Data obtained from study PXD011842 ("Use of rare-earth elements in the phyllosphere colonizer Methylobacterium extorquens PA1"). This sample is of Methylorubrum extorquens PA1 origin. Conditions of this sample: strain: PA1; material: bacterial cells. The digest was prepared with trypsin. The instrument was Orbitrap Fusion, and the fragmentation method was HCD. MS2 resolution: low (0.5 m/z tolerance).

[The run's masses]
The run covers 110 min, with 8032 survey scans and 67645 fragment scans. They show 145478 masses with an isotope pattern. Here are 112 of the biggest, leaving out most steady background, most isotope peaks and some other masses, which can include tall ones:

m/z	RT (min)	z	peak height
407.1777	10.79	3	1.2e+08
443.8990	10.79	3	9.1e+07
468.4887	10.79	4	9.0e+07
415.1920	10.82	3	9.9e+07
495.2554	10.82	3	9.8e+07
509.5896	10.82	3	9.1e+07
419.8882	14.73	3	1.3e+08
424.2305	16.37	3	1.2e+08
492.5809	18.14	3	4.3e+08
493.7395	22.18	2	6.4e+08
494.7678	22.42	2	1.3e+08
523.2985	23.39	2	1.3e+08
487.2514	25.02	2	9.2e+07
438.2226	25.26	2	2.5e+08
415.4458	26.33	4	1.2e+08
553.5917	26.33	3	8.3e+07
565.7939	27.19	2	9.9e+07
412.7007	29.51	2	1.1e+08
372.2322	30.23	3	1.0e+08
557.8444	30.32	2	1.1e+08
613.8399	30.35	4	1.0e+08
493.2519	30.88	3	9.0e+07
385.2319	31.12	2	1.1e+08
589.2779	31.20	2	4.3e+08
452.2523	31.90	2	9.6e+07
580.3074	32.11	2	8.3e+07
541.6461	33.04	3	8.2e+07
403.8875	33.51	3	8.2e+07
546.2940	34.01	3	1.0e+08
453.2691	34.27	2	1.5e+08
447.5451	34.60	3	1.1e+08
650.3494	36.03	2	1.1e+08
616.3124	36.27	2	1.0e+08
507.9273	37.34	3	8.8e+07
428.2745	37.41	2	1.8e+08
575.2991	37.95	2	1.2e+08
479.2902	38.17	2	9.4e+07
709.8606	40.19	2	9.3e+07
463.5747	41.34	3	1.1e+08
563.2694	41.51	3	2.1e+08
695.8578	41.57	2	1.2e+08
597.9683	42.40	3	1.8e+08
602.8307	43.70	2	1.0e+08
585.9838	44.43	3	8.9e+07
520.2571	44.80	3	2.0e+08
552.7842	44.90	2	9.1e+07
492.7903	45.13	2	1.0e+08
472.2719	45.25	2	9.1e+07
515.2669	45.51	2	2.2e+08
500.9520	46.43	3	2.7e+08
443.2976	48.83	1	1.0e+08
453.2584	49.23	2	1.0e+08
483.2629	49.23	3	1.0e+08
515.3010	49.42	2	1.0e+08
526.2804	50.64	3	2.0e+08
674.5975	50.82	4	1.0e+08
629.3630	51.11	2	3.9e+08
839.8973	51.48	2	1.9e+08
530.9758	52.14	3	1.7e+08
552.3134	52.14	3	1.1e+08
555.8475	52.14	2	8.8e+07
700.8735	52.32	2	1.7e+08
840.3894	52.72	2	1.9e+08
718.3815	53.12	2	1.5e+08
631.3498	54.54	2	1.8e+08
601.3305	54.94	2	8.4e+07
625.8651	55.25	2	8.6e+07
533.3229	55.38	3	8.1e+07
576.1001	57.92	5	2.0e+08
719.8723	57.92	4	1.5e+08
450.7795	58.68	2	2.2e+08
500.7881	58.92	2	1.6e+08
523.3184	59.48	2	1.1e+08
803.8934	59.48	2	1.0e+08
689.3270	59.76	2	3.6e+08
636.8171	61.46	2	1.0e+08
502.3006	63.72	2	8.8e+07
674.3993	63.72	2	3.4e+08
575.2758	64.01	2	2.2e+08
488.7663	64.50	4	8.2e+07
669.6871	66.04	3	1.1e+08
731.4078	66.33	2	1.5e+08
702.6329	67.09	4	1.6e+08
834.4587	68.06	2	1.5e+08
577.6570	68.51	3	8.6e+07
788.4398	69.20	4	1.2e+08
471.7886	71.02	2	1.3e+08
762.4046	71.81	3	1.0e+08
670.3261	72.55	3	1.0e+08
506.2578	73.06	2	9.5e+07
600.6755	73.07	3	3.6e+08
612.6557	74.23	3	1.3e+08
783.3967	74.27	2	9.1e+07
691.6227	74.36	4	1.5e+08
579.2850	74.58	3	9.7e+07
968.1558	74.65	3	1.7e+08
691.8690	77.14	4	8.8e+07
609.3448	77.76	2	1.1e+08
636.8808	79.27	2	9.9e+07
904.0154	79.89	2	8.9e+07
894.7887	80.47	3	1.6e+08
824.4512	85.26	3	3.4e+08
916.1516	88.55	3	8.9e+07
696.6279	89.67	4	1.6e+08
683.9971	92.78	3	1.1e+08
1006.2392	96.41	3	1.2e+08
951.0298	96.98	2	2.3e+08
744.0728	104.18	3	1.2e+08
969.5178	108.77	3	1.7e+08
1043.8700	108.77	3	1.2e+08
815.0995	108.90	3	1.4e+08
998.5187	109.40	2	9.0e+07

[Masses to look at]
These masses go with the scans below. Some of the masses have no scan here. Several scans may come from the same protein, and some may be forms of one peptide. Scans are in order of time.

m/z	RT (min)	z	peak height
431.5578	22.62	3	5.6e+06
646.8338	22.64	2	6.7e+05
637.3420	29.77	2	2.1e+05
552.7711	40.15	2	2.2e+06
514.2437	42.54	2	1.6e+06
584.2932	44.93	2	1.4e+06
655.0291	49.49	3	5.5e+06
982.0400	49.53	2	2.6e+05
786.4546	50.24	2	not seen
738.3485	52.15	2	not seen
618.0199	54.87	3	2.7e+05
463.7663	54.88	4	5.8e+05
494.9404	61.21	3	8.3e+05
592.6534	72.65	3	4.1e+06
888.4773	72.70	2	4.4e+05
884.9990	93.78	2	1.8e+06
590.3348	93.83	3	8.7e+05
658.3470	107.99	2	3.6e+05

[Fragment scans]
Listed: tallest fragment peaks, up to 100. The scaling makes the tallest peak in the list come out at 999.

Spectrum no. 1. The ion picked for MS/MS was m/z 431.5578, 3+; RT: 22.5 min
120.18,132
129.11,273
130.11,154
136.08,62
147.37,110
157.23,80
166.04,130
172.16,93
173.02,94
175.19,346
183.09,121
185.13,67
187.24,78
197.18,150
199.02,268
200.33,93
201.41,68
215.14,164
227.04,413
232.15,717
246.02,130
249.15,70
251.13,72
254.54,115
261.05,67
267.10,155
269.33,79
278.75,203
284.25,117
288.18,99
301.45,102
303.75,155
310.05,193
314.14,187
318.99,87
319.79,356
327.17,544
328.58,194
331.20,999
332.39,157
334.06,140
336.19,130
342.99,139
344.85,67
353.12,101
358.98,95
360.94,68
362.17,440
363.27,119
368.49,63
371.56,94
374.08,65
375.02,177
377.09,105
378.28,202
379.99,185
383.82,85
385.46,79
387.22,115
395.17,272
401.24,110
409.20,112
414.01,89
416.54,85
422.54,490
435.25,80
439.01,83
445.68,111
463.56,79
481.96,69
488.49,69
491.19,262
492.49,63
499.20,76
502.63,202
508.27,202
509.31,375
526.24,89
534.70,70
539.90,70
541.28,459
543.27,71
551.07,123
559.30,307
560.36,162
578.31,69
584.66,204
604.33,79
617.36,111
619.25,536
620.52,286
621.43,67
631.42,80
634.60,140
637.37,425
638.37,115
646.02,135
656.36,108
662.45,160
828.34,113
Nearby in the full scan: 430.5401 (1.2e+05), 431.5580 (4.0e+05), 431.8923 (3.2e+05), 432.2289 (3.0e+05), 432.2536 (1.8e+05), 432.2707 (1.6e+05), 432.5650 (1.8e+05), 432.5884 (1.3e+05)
Annotated peaks: 175.19 is y1, 215.14 is a2 or y2-NH3, 232.15 is y2, 331.20 is y3, 362.17 is b3-H2O, 363.27 is b3-H2O iso1, 481.96 is b8++, 509.31 is b4, 559.30 is y5, 637.37 is b5, 638.37 is b5 iso1, 656.36 is y6
Best hit: EIHEQPEVVGR, probability 99%

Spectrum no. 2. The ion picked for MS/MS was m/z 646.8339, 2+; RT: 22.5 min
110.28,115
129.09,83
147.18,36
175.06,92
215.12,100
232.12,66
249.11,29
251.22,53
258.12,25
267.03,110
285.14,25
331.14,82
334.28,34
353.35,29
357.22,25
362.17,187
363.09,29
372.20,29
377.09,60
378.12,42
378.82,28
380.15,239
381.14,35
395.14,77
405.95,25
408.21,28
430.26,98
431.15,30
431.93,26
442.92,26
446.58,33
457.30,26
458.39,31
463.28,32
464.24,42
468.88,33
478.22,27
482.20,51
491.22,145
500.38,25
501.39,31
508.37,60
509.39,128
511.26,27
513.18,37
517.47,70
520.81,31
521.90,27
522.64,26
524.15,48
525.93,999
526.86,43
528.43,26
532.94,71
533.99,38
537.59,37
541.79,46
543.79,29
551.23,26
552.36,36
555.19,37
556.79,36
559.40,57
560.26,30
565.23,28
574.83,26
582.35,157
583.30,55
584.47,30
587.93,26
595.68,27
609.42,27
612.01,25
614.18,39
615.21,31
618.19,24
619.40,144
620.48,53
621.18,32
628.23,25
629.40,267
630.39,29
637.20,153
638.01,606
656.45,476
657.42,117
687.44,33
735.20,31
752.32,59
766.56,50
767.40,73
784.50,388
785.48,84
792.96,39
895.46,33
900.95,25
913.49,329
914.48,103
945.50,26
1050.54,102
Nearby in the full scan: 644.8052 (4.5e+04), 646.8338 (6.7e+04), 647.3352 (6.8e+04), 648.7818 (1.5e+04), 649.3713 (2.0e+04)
Same neutral mass as scan 1, at another charge and at about the same time. The peaks in common include that scan's b4, b5, y1, y2, y3, y5 and y6.
Annotated peaks: 110.28 is immonium H, 175.06 is y1, 215.12 is a2 or y2-NH3, 232.12 is y2, 331.14 is y3, 362.17 is b3-H2O, 363.09 is b3-H2O iso1, 380.15 is b3, 381.14 is b3 iso1, 430.26 is y4, 431.15 is y4 iso1, 491.22 is b4-H2O, 509.39 is b4, 525.93 is y9++, 559.40 is y5, 582.35 is y10++, 619.40 is b5-H2O, 620.48 is b5-H2O iso1, 637.20 is b5, 638.01 is p-H2O++, 656.45 is y6, 657.42 is y6 iso1, 767.40 is y7-NH3, 784.50 is y7, 785.48 is y7 iso1, 895.46 is y8-H2O, 913.49 is y8, 914.48 is y8 iso1, 945.50 is b8-NH3, 1050.54 is y9
Best hit: EIHEQPEVVGR, probability 99%

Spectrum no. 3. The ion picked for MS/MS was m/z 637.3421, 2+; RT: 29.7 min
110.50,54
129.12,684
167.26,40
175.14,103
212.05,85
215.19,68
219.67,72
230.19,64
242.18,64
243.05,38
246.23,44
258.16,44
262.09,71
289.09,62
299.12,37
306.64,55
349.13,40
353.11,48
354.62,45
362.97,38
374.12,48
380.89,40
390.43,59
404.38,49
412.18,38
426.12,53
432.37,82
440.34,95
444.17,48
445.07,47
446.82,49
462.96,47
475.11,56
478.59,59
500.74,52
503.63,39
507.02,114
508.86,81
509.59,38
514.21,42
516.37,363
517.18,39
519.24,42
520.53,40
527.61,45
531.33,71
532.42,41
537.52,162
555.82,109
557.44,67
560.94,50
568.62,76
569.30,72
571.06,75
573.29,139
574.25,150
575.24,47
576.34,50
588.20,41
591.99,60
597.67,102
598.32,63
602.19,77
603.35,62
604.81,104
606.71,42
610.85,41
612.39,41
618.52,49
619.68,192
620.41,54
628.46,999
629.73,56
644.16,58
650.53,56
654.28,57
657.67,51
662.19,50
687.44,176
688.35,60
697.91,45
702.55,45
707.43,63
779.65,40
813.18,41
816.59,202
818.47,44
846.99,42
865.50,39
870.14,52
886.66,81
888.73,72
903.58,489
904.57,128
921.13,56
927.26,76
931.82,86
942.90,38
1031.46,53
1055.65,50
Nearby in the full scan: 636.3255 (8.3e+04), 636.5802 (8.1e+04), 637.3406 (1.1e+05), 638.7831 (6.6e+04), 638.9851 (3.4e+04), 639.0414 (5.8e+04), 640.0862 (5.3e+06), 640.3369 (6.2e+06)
Annotated peaks: 175.14 is y1, 215.19 is a2, 246.23 is y2, 440.34 is b4-H2O, 516.37 is y10++, 569.30 is b5-H2O, 573.29 is y11++, 574.25 is y6, 575.24 is y6 iso1, 628.46 is p-H2O++, 687.44 is y7, 688.35 is y7 iso1, 816.59 is y8, 903.58 is y9, 904.57 is y9 iso1
Best hit: ELKSELEAAGAR, probability 99%

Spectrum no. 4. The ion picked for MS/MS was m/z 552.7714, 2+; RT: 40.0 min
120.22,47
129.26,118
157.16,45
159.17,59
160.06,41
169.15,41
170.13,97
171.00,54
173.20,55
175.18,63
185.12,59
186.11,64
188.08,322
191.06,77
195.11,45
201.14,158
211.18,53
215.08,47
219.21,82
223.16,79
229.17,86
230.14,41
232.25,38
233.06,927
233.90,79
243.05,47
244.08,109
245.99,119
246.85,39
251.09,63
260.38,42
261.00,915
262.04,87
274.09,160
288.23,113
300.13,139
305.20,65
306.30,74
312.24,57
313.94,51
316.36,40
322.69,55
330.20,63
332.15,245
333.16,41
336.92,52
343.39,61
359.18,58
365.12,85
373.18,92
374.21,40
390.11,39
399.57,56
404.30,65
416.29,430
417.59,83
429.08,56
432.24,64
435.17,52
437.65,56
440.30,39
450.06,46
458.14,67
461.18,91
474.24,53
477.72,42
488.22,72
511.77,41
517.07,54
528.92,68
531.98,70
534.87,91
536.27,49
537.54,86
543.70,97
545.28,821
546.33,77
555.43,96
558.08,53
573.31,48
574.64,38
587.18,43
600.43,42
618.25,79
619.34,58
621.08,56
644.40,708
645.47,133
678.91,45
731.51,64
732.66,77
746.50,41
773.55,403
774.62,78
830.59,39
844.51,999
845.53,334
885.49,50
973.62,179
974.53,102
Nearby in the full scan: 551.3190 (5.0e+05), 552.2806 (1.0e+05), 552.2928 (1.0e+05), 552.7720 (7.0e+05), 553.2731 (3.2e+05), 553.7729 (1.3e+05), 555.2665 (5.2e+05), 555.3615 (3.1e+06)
Annotated peaks: 157.16 is y1-H2O, 175.18 is y1, 229.17 is y2-NH3, 233.06 is a2, 243.05 is b2-H2O, 244.08 is b2-NH3, 261.00 is b2, 332.15 is b3, 359.18 is y3, 416.29 is y4, 461.18 is b4, 543.70 is p-H2O++, 545.28 is y5, 546.33 is y5 iso1, 644.40 is y6, 645.47 is y6 iso1, 773.55 is y7, 774.62 is y7 iso1, 844.51 is y8, 845.53 is y8 iso1, 973.62 is y9, 974.53 is y9 iso1
Best hit: MEAEVEGLAR, probability 99%

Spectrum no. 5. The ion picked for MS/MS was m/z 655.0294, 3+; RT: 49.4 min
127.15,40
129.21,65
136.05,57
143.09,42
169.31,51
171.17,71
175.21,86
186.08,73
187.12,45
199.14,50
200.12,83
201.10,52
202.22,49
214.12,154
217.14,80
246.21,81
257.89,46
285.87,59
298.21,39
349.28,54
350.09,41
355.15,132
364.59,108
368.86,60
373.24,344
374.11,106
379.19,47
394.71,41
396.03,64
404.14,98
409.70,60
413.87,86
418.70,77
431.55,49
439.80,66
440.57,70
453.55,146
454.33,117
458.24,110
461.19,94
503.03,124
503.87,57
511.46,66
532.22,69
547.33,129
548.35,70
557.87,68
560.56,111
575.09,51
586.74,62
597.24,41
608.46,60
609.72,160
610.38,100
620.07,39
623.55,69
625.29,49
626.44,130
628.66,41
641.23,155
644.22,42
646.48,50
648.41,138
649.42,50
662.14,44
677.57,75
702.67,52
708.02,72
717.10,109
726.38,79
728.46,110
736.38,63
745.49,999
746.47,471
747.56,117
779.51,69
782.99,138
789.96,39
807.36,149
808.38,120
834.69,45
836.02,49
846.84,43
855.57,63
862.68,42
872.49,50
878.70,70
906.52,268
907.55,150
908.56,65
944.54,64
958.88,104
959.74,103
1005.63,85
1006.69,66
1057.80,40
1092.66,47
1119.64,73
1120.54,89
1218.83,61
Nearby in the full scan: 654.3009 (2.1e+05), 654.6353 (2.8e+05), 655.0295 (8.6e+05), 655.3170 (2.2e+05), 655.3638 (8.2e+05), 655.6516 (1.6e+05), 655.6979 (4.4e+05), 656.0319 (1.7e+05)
Annotated peaks: 175.21 is y1, 200.12 is b2, 246.21 is y2, 373.24 is y7++, 547.33 is y5, 560.56 is b11++, 609.72 is b12++, 648.41 is y6, 649.42 is y6 iso1, 728.46 is y7-NH3, 736.38 is b7, 745.49 is y7, 746.47 is y7 iso1, 789.96 is y15++, 807.36 is b8, 906.52 is b9, 907.55 is b9 iso1, 1005.63 is b10, 1006.69 is b10 iso1, 1119.64 is b11, 1218.83 is b12
Best hit: AQGQHTLAVVNVPTSTIAR, probability 99%

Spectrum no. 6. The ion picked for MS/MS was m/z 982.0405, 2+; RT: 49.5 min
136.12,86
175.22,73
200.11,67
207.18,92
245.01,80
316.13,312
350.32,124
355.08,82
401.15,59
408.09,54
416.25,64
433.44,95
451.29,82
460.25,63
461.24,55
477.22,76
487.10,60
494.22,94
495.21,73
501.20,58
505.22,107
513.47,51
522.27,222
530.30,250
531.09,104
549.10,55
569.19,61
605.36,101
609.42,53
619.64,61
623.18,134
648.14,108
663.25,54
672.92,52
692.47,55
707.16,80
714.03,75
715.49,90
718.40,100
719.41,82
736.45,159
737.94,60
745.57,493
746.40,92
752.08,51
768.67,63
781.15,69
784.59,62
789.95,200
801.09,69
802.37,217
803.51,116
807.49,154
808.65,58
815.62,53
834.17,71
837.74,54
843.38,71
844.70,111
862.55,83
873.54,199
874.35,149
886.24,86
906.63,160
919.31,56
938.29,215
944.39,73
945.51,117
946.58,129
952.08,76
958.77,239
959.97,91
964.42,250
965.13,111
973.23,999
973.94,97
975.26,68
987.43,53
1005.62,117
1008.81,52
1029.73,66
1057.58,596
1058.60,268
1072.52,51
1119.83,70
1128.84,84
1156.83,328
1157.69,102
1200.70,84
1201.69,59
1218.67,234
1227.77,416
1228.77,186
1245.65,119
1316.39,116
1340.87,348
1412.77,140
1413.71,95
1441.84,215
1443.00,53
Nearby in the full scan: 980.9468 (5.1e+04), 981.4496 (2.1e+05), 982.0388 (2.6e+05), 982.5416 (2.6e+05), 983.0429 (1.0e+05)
The same neutral mass as scan 5, at another charge and at about the same time. The peaks in common include scan 5's b8, b9, b10, b11, b12, y1, y7 and y15++.
Annotated peaks: 175.22 is y1, 200.11 is b2, 460.25 is y4, 494.22 is a5, 505.22 is b5-NH3, 522.27 is b5, 530.30 is y5-NH3, 605.36 is b6-H2O, 623.18 is b6, 718.40 is b7-H2O, 736.45 is b7, 745.57 is y7, 746.40 is y7 iso1, 789.95 is y15++, 807.49 is b8, 808.65 is b8 iso1, 844.70 is y8, 906.63 is b9, 946.58 is y18++, 958.77 is y9, 973.23 is p-H2O++, 973.94 is p-NH3++, 1005.62 is b10, 1057.58 is y10, 1058.60 is y10 iso1, 1119.83 is b11, 1156.83 is y11, 1157.69 is y11 iso1, 1200.70 is b12-H2O, 1218.67 is b12, 1227.77 is y12, 1228.77 is y12 iso1, 1340.87 is y13, 1441.84 is y14, 1443.00 is y14 iso1
Best hit: AQGQHTLAVVNVPTSTIAR, probability 99%

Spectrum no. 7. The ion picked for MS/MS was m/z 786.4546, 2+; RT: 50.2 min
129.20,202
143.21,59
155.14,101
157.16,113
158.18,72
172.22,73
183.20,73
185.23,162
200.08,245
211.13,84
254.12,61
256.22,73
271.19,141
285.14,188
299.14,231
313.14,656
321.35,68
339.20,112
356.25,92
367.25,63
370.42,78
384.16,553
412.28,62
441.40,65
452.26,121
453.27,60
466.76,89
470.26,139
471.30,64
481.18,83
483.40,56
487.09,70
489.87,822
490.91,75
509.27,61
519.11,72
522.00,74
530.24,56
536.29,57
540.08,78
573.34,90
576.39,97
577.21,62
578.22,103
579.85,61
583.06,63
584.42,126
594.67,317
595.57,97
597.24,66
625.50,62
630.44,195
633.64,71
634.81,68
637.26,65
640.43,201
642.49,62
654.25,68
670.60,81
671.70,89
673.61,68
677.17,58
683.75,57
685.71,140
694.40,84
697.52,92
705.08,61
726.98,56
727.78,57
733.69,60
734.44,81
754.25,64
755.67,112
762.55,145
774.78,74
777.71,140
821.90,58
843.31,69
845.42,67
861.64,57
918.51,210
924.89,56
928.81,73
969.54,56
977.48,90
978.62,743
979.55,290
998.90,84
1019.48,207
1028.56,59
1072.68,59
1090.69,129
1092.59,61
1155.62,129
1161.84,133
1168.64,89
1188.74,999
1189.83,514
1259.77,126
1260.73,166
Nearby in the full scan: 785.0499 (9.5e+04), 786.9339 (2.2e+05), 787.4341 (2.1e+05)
Annotated peaks: 157.16 is a2 or y1-H2O, 185.23 is b2, 285.14 is a3, 313.14 is b3, 356.25 is a4, 367.25 is b4-NH3, 384.16 is b4, 441.40 is y9++, 452.26 is y4-H2O, 470.26 is y4, 489.87 is y10++, 576.39 is b6-H2O, 594.67 is y12++, 630.44 is y13++, 640.43 is y6, 694.40 is y14++, 777.71 is p-H2O++, 978.62 is y10, 979.55 is y10 iso1, 1188.74 is y12, 1189.83 is y12 iso1, 1259.77 is y13
Best hit: LAQAPLPGAIGIGHTR, probability 99%

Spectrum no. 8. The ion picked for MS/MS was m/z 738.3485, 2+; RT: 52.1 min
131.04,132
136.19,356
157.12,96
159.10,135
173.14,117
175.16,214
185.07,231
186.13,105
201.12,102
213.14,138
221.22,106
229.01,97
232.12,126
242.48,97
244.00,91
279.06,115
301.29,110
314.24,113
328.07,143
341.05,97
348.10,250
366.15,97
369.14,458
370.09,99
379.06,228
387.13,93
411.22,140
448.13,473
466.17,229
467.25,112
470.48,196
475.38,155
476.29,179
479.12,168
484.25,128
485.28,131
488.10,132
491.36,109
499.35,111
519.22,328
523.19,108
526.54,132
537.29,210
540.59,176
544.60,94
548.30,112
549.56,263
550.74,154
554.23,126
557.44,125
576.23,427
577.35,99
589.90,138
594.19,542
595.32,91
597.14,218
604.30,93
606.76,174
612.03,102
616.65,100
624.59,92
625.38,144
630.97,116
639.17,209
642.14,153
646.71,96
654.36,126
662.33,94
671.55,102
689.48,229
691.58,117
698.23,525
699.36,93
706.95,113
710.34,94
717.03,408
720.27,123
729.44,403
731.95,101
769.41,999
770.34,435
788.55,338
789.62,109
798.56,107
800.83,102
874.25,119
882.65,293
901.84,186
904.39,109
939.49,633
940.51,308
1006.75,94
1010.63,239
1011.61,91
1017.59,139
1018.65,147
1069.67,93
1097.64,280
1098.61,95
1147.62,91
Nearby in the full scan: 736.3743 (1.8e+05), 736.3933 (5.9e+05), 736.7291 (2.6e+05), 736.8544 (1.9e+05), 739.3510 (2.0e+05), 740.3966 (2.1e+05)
Annotated peaks: 136.19 is immonium Y, 157.12 is y1-H2O, 175.16 is y1, 232.12 is y2, 369.14 is y3, 370.09 is y3 iso1, 379.06 is b3, 448.13 is b4-H2O, 466.17 is b4, 470.48 is y9++, 484.25 is y4, 519.22 is b5-H2O, 537.29 is b5, 576.23 is b6-H2O, 577.35 is b6-H2O iso1, 594.19 is b6, 595.32 is b6 iso1, 597.14 is y5, 698.23 is y6, 699.36 is y6 iso1, 729.44 is p-H2O++, 769.41 is y7, 770.34 is y7 iso1, 882.65 is y8, 939.49 is y9, 940.51 is y9 iso1, 1010.63 is y10, 1011.61 is y10 iso1, 1097.64 is y11, 1098.61 is y11 iso1
Best hit: [+43.0058]-GYDSAGIATLDHGR, probability 85%

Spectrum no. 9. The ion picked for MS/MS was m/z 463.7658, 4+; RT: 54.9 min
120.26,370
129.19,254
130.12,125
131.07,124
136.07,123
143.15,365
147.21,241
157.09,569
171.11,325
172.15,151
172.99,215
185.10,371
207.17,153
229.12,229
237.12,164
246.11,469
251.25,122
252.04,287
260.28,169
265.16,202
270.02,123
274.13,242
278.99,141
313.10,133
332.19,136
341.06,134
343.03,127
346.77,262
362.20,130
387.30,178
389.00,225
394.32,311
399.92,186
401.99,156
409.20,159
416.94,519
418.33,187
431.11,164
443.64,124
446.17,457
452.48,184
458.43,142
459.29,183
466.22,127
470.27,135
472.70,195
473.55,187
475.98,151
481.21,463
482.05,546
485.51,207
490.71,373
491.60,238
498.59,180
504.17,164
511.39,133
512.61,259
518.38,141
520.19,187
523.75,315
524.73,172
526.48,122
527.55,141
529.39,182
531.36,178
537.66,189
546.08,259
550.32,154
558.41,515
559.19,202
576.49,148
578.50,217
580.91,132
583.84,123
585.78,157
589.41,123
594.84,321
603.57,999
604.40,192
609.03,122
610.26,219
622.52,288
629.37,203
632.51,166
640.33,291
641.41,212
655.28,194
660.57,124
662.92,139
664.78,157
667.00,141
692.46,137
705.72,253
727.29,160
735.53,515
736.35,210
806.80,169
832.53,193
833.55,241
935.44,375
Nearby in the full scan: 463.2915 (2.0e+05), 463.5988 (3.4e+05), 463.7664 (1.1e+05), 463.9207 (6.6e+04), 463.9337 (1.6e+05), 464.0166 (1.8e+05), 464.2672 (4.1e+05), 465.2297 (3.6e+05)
Annotated peaks: 120.26 is immonium F, 147.21 is y1, 157.09 is a2, 185.10 is b2, 260.28 is y2, 490.71 is y12+++, 520.19 is b5, 523.75 is b10++ or y13+++, 580.91 is b11++, 667.00 is y11++, 692.46 is y5, 735.53 is y12++, 935.44 is y7
Best hit: LAVVHNGIIENFRELK, probability 99%

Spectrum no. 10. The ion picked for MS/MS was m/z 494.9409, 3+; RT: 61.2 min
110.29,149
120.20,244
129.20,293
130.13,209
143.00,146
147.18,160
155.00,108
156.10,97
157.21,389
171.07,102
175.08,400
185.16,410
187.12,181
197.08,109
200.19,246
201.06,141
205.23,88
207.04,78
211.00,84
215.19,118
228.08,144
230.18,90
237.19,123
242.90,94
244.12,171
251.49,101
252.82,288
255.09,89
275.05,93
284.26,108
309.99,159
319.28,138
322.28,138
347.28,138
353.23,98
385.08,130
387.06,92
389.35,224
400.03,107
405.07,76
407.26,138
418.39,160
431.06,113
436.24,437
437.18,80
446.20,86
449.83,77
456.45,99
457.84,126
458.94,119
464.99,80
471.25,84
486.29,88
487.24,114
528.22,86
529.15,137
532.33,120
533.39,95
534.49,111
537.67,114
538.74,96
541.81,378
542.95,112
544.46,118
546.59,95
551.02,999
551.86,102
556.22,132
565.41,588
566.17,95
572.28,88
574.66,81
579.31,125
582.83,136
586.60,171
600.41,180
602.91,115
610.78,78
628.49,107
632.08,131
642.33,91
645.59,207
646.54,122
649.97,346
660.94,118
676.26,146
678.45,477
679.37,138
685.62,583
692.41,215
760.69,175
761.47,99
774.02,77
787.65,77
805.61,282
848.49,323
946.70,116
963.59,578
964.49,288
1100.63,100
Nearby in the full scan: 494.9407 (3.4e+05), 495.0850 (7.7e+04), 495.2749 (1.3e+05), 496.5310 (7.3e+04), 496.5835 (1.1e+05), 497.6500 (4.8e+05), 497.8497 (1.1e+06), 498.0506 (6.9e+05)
Annotated peaks: 110.29 is immonium H, 120.20 is immonium F, 157.21 is a2, 175.08 is y1, 185.16 is b2, 284.26 is b3, 322.28 is y2, 436.24 is y3, 437.18 is y3 iso1, 551.02 is y9++, 565.41 is y4, 600.41 is y10++, 649.97 is y11++, 678.45 is y5, 679.37 is y5 iso1, 685.62 is y12++, 692.41 is b7, 787.65 is b8-H2O, 805.61 is b8, 848.49 is y7, 963.59 is y8, 964.49 is y8 iso1, 1100.63 is y9
Best hit: LAVVHN[+0.9840]GIIENFR, probability 99%

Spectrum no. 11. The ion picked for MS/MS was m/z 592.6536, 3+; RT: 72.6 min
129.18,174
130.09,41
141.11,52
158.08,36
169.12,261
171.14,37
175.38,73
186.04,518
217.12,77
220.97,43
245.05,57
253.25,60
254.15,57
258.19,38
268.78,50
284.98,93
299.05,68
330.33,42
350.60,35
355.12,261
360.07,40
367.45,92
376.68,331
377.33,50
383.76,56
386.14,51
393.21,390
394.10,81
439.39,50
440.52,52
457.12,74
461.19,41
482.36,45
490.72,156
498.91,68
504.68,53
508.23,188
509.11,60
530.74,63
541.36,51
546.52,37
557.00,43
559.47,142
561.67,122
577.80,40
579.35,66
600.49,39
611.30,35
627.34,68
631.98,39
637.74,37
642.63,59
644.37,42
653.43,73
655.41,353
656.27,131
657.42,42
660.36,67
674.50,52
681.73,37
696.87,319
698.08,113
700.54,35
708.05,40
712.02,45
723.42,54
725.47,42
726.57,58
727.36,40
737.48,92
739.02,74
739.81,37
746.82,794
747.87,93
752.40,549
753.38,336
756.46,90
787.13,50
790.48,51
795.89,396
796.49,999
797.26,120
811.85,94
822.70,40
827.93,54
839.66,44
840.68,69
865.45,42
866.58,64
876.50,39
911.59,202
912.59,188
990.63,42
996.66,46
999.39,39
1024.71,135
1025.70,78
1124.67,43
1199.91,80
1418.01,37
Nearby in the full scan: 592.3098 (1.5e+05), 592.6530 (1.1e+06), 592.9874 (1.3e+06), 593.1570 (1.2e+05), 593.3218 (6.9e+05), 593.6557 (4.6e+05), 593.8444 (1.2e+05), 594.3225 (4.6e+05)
Annotated peaks: 169.12 is b2-NH3, 186.04 is b2, 284.98 is b3, 376.68 is y6++, 393.21 is y3, 394.10 is y3 iso1, 508.23 is y4, 509.11 is y4 iso1, 561.67 is b10++, 653.43 is b6, 655.41 is y5, 656.27 is y5 iso1, 696.87 is y11++, 737.48 is y12-H2O++, 746.82 is y12++, 752.40 is y6, 753.38 is y6 iso1, 795.89 is y13++, 865.45 is y7, 911.59 is b8, 1024.71 is b9, 1025.70 is b9 iso1
Best hit: GQVVLREELPFDFAR, probability 99%

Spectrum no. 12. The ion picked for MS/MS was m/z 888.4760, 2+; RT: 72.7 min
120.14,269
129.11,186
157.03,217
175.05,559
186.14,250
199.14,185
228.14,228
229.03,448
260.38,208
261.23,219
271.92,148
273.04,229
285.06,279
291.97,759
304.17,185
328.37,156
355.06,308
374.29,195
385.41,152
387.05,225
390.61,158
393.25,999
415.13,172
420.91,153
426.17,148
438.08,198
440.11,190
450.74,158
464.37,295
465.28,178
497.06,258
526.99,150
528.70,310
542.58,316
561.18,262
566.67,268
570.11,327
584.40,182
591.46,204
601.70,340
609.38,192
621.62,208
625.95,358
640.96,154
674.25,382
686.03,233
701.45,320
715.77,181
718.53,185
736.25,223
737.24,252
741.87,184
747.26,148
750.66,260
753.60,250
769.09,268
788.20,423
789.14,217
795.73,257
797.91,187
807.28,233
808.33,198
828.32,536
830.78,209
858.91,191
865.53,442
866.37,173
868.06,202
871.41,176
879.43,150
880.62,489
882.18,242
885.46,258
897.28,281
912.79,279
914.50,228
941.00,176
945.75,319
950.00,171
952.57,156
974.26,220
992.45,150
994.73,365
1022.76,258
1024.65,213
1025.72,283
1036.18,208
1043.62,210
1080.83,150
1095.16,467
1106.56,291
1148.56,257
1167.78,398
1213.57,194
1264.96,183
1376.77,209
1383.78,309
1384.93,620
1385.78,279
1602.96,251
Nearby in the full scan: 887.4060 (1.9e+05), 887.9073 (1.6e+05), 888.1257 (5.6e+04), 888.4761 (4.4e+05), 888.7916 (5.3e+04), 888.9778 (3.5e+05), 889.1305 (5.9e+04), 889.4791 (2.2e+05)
The same neutral mass as scan 11, in a different charge state and at about the same time. Recurring here: scan 11's b2, b3, b9, y3 and y7.
Annotated peaks: 120.14 is immonium F, 175.05 is y1, 186.14 is b2, 228.14 is y2-H2O, 285.06 is b3, 393.25 is y3, 865.53 is y7, 866.37 is y7 iso1, 879.43 is p-H2O++, 994.73 is y8, 1024.65 is b9, 1106.56 is y9-NH3, 1383.78 is b12
Best hit: GQVVLREELPFDFAR, probability 98%

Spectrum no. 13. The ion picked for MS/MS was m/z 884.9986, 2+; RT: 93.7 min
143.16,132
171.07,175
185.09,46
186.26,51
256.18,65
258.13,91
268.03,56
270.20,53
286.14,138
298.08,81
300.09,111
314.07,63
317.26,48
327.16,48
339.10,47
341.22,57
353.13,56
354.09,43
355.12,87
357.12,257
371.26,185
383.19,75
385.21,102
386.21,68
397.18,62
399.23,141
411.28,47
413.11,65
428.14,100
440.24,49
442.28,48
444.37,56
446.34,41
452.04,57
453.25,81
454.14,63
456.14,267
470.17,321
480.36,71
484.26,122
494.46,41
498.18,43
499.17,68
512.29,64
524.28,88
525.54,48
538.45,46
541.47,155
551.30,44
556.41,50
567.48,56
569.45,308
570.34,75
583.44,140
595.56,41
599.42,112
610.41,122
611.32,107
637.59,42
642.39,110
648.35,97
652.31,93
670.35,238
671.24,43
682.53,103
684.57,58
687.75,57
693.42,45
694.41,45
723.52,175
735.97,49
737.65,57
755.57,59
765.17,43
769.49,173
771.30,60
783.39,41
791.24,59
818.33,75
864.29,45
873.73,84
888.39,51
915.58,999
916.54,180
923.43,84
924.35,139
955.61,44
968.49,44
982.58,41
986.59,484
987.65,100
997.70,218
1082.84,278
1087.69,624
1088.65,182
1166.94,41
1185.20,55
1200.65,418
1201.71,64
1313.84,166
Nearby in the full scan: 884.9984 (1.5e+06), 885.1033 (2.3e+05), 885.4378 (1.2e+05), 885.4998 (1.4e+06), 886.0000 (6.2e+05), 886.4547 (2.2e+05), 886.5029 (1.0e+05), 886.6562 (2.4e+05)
Annotated peaks: 143.16 is a2, 171.07 is b2, 270.20 is b3, 317.26 is y3, 385.21 is b4, 446.34 is y4, 456.14 is b5, 541.47 is a6, 551.30 is b6-H2O, 569.45 is b6, 570.34 is b6 iso1, 648.35 is y6, 682.53 is b7, 755.57 is a8, 783.39 is b8, 818.33 is y8, 915.58 is y9, 916.54 is y9 iso1, 968.49 is y10-H2O, 986.59 is y10, 987.65 is y10 iso1, 1087.69 is y11, 1088.65 is y11 iso1, 1200.65 is y12, 1201.71 is y12 iso1, 1313.84 is y13
Best hit: AVVDALITAPGLMAEAVK, probability 99%

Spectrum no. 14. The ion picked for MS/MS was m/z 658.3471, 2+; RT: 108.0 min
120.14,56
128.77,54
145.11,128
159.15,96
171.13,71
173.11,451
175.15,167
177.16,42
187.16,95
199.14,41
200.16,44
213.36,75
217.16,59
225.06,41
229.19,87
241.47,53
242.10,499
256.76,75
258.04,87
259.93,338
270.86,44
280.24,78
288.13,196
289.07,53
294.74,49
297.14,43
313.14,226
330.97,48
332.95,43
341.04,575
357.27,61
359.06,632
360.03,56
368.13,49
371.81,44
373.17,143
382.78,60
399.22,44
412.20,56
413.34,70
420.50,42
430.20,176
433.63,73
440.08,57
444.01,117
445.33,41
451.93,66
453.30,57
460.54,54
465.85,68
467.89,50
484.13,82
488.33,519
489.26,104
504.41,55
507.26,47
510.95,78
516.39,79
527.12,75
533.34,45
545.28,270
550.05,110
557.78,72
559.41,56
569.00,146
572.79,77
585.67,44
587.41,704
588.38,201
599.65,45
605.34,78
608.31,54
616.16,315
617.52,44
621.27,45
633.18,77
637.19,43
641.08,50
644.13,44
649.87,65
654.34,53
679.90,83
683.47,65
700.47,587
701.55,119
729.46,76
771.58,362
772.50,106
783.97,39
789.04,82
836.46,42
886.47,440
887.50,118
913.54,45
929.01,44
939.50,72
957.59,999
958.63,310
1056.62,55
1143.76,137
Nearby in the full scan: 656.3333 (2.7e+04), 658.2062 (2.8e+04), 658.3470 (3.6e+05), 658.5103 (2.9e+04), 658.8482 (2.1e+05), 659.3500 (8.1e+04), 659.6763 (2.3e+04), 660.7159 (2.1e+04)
Annotated peaks: 145.11 is a1, 173.11 is b1, 175.15 is y1, 242.10 is b2-H2O, 259.93 is b2, 288.13 is y2, 341.04 is b3-H2O or y3-H2O, 359.06 is b3 or y3, 412.20 is b4-H2O, 430.20 is b4, 444.01 is y8++, 488.33 is y4, 489.26 is y4 iso1, 527.12 is b5-H2O, 545.28 is b5, 587.41 is y5, 588.38 is y5 iso1, 616.16 is b6, 683.47 is y6-NH3, 700.47 is y6, 701.55 is y6 iso1, 729.46 is b7, 771.58 is y7, 772.50 is y7 iso1, 886.47 is y8, 887.50 is y8 iso1, 957.59 is y9, 958.63 is y9 iso1, 1056.62 is y10, 1143.76 is y11
Best hit: [+43.0058]-ESVADALVEALR, probability 90%

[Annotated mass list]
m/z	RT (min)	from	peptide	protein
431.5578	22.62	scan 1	EIHEQPEVVGR	glmS
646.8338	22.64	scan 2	EIHEQPEVVGR	glmS
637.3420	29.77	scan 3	ELKSELEAAGAR	glmS
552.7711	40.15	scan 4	MEAEVEGLAR	glmS
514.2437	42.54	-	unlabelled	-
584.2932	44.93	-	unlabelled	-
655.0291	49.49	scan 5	AQGQHTLAVVNVPTSTIAR	glmS
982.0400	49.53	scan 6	AQGQHTLAVVNVPTSTIAR	glmS
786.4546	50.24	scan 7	LAQAPLPGAIGIGHTR	glmS
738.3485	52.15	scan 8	[+43.0058]-GYDSAGIATLDHGR	glmS
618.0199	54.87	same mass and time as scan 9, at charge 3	LAVVHNGIIENFRELK	glmS
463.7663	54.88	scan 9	LAVVHNGIIENFRELK	glmS
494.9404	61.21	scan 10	LAVVHN[+0.9840]GIIENFR	glmS
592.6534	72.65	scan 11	GQVVLREELPFDFAR	glmS
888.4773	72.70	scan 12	GQVVLREELPFDFAR	glmS
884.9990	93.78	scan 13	AVVDALITAPGLMAEAVK	glmS
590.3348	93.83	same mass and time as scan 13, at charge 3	AVVDALITAPGLMAEAVK	glmS
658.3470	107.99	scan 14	[+43.0058]-ESVADALVEALR	glmS

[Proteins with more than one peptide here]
- Scans 1, 2, 3, 4, 5, 6, 7, 8, 9, 10, 11, 12, 13 and 14: 11 peptides of Glutamine--fructose-6-phosphate aminotransferase [isomerizing] (glmS, B7KP50, Methylorubrum extorquens). These scans cover residues 11-22, 28-41, 58-73, 93-117, 255-265, 276-290, 363-381 and 431-458 of its 608 residues.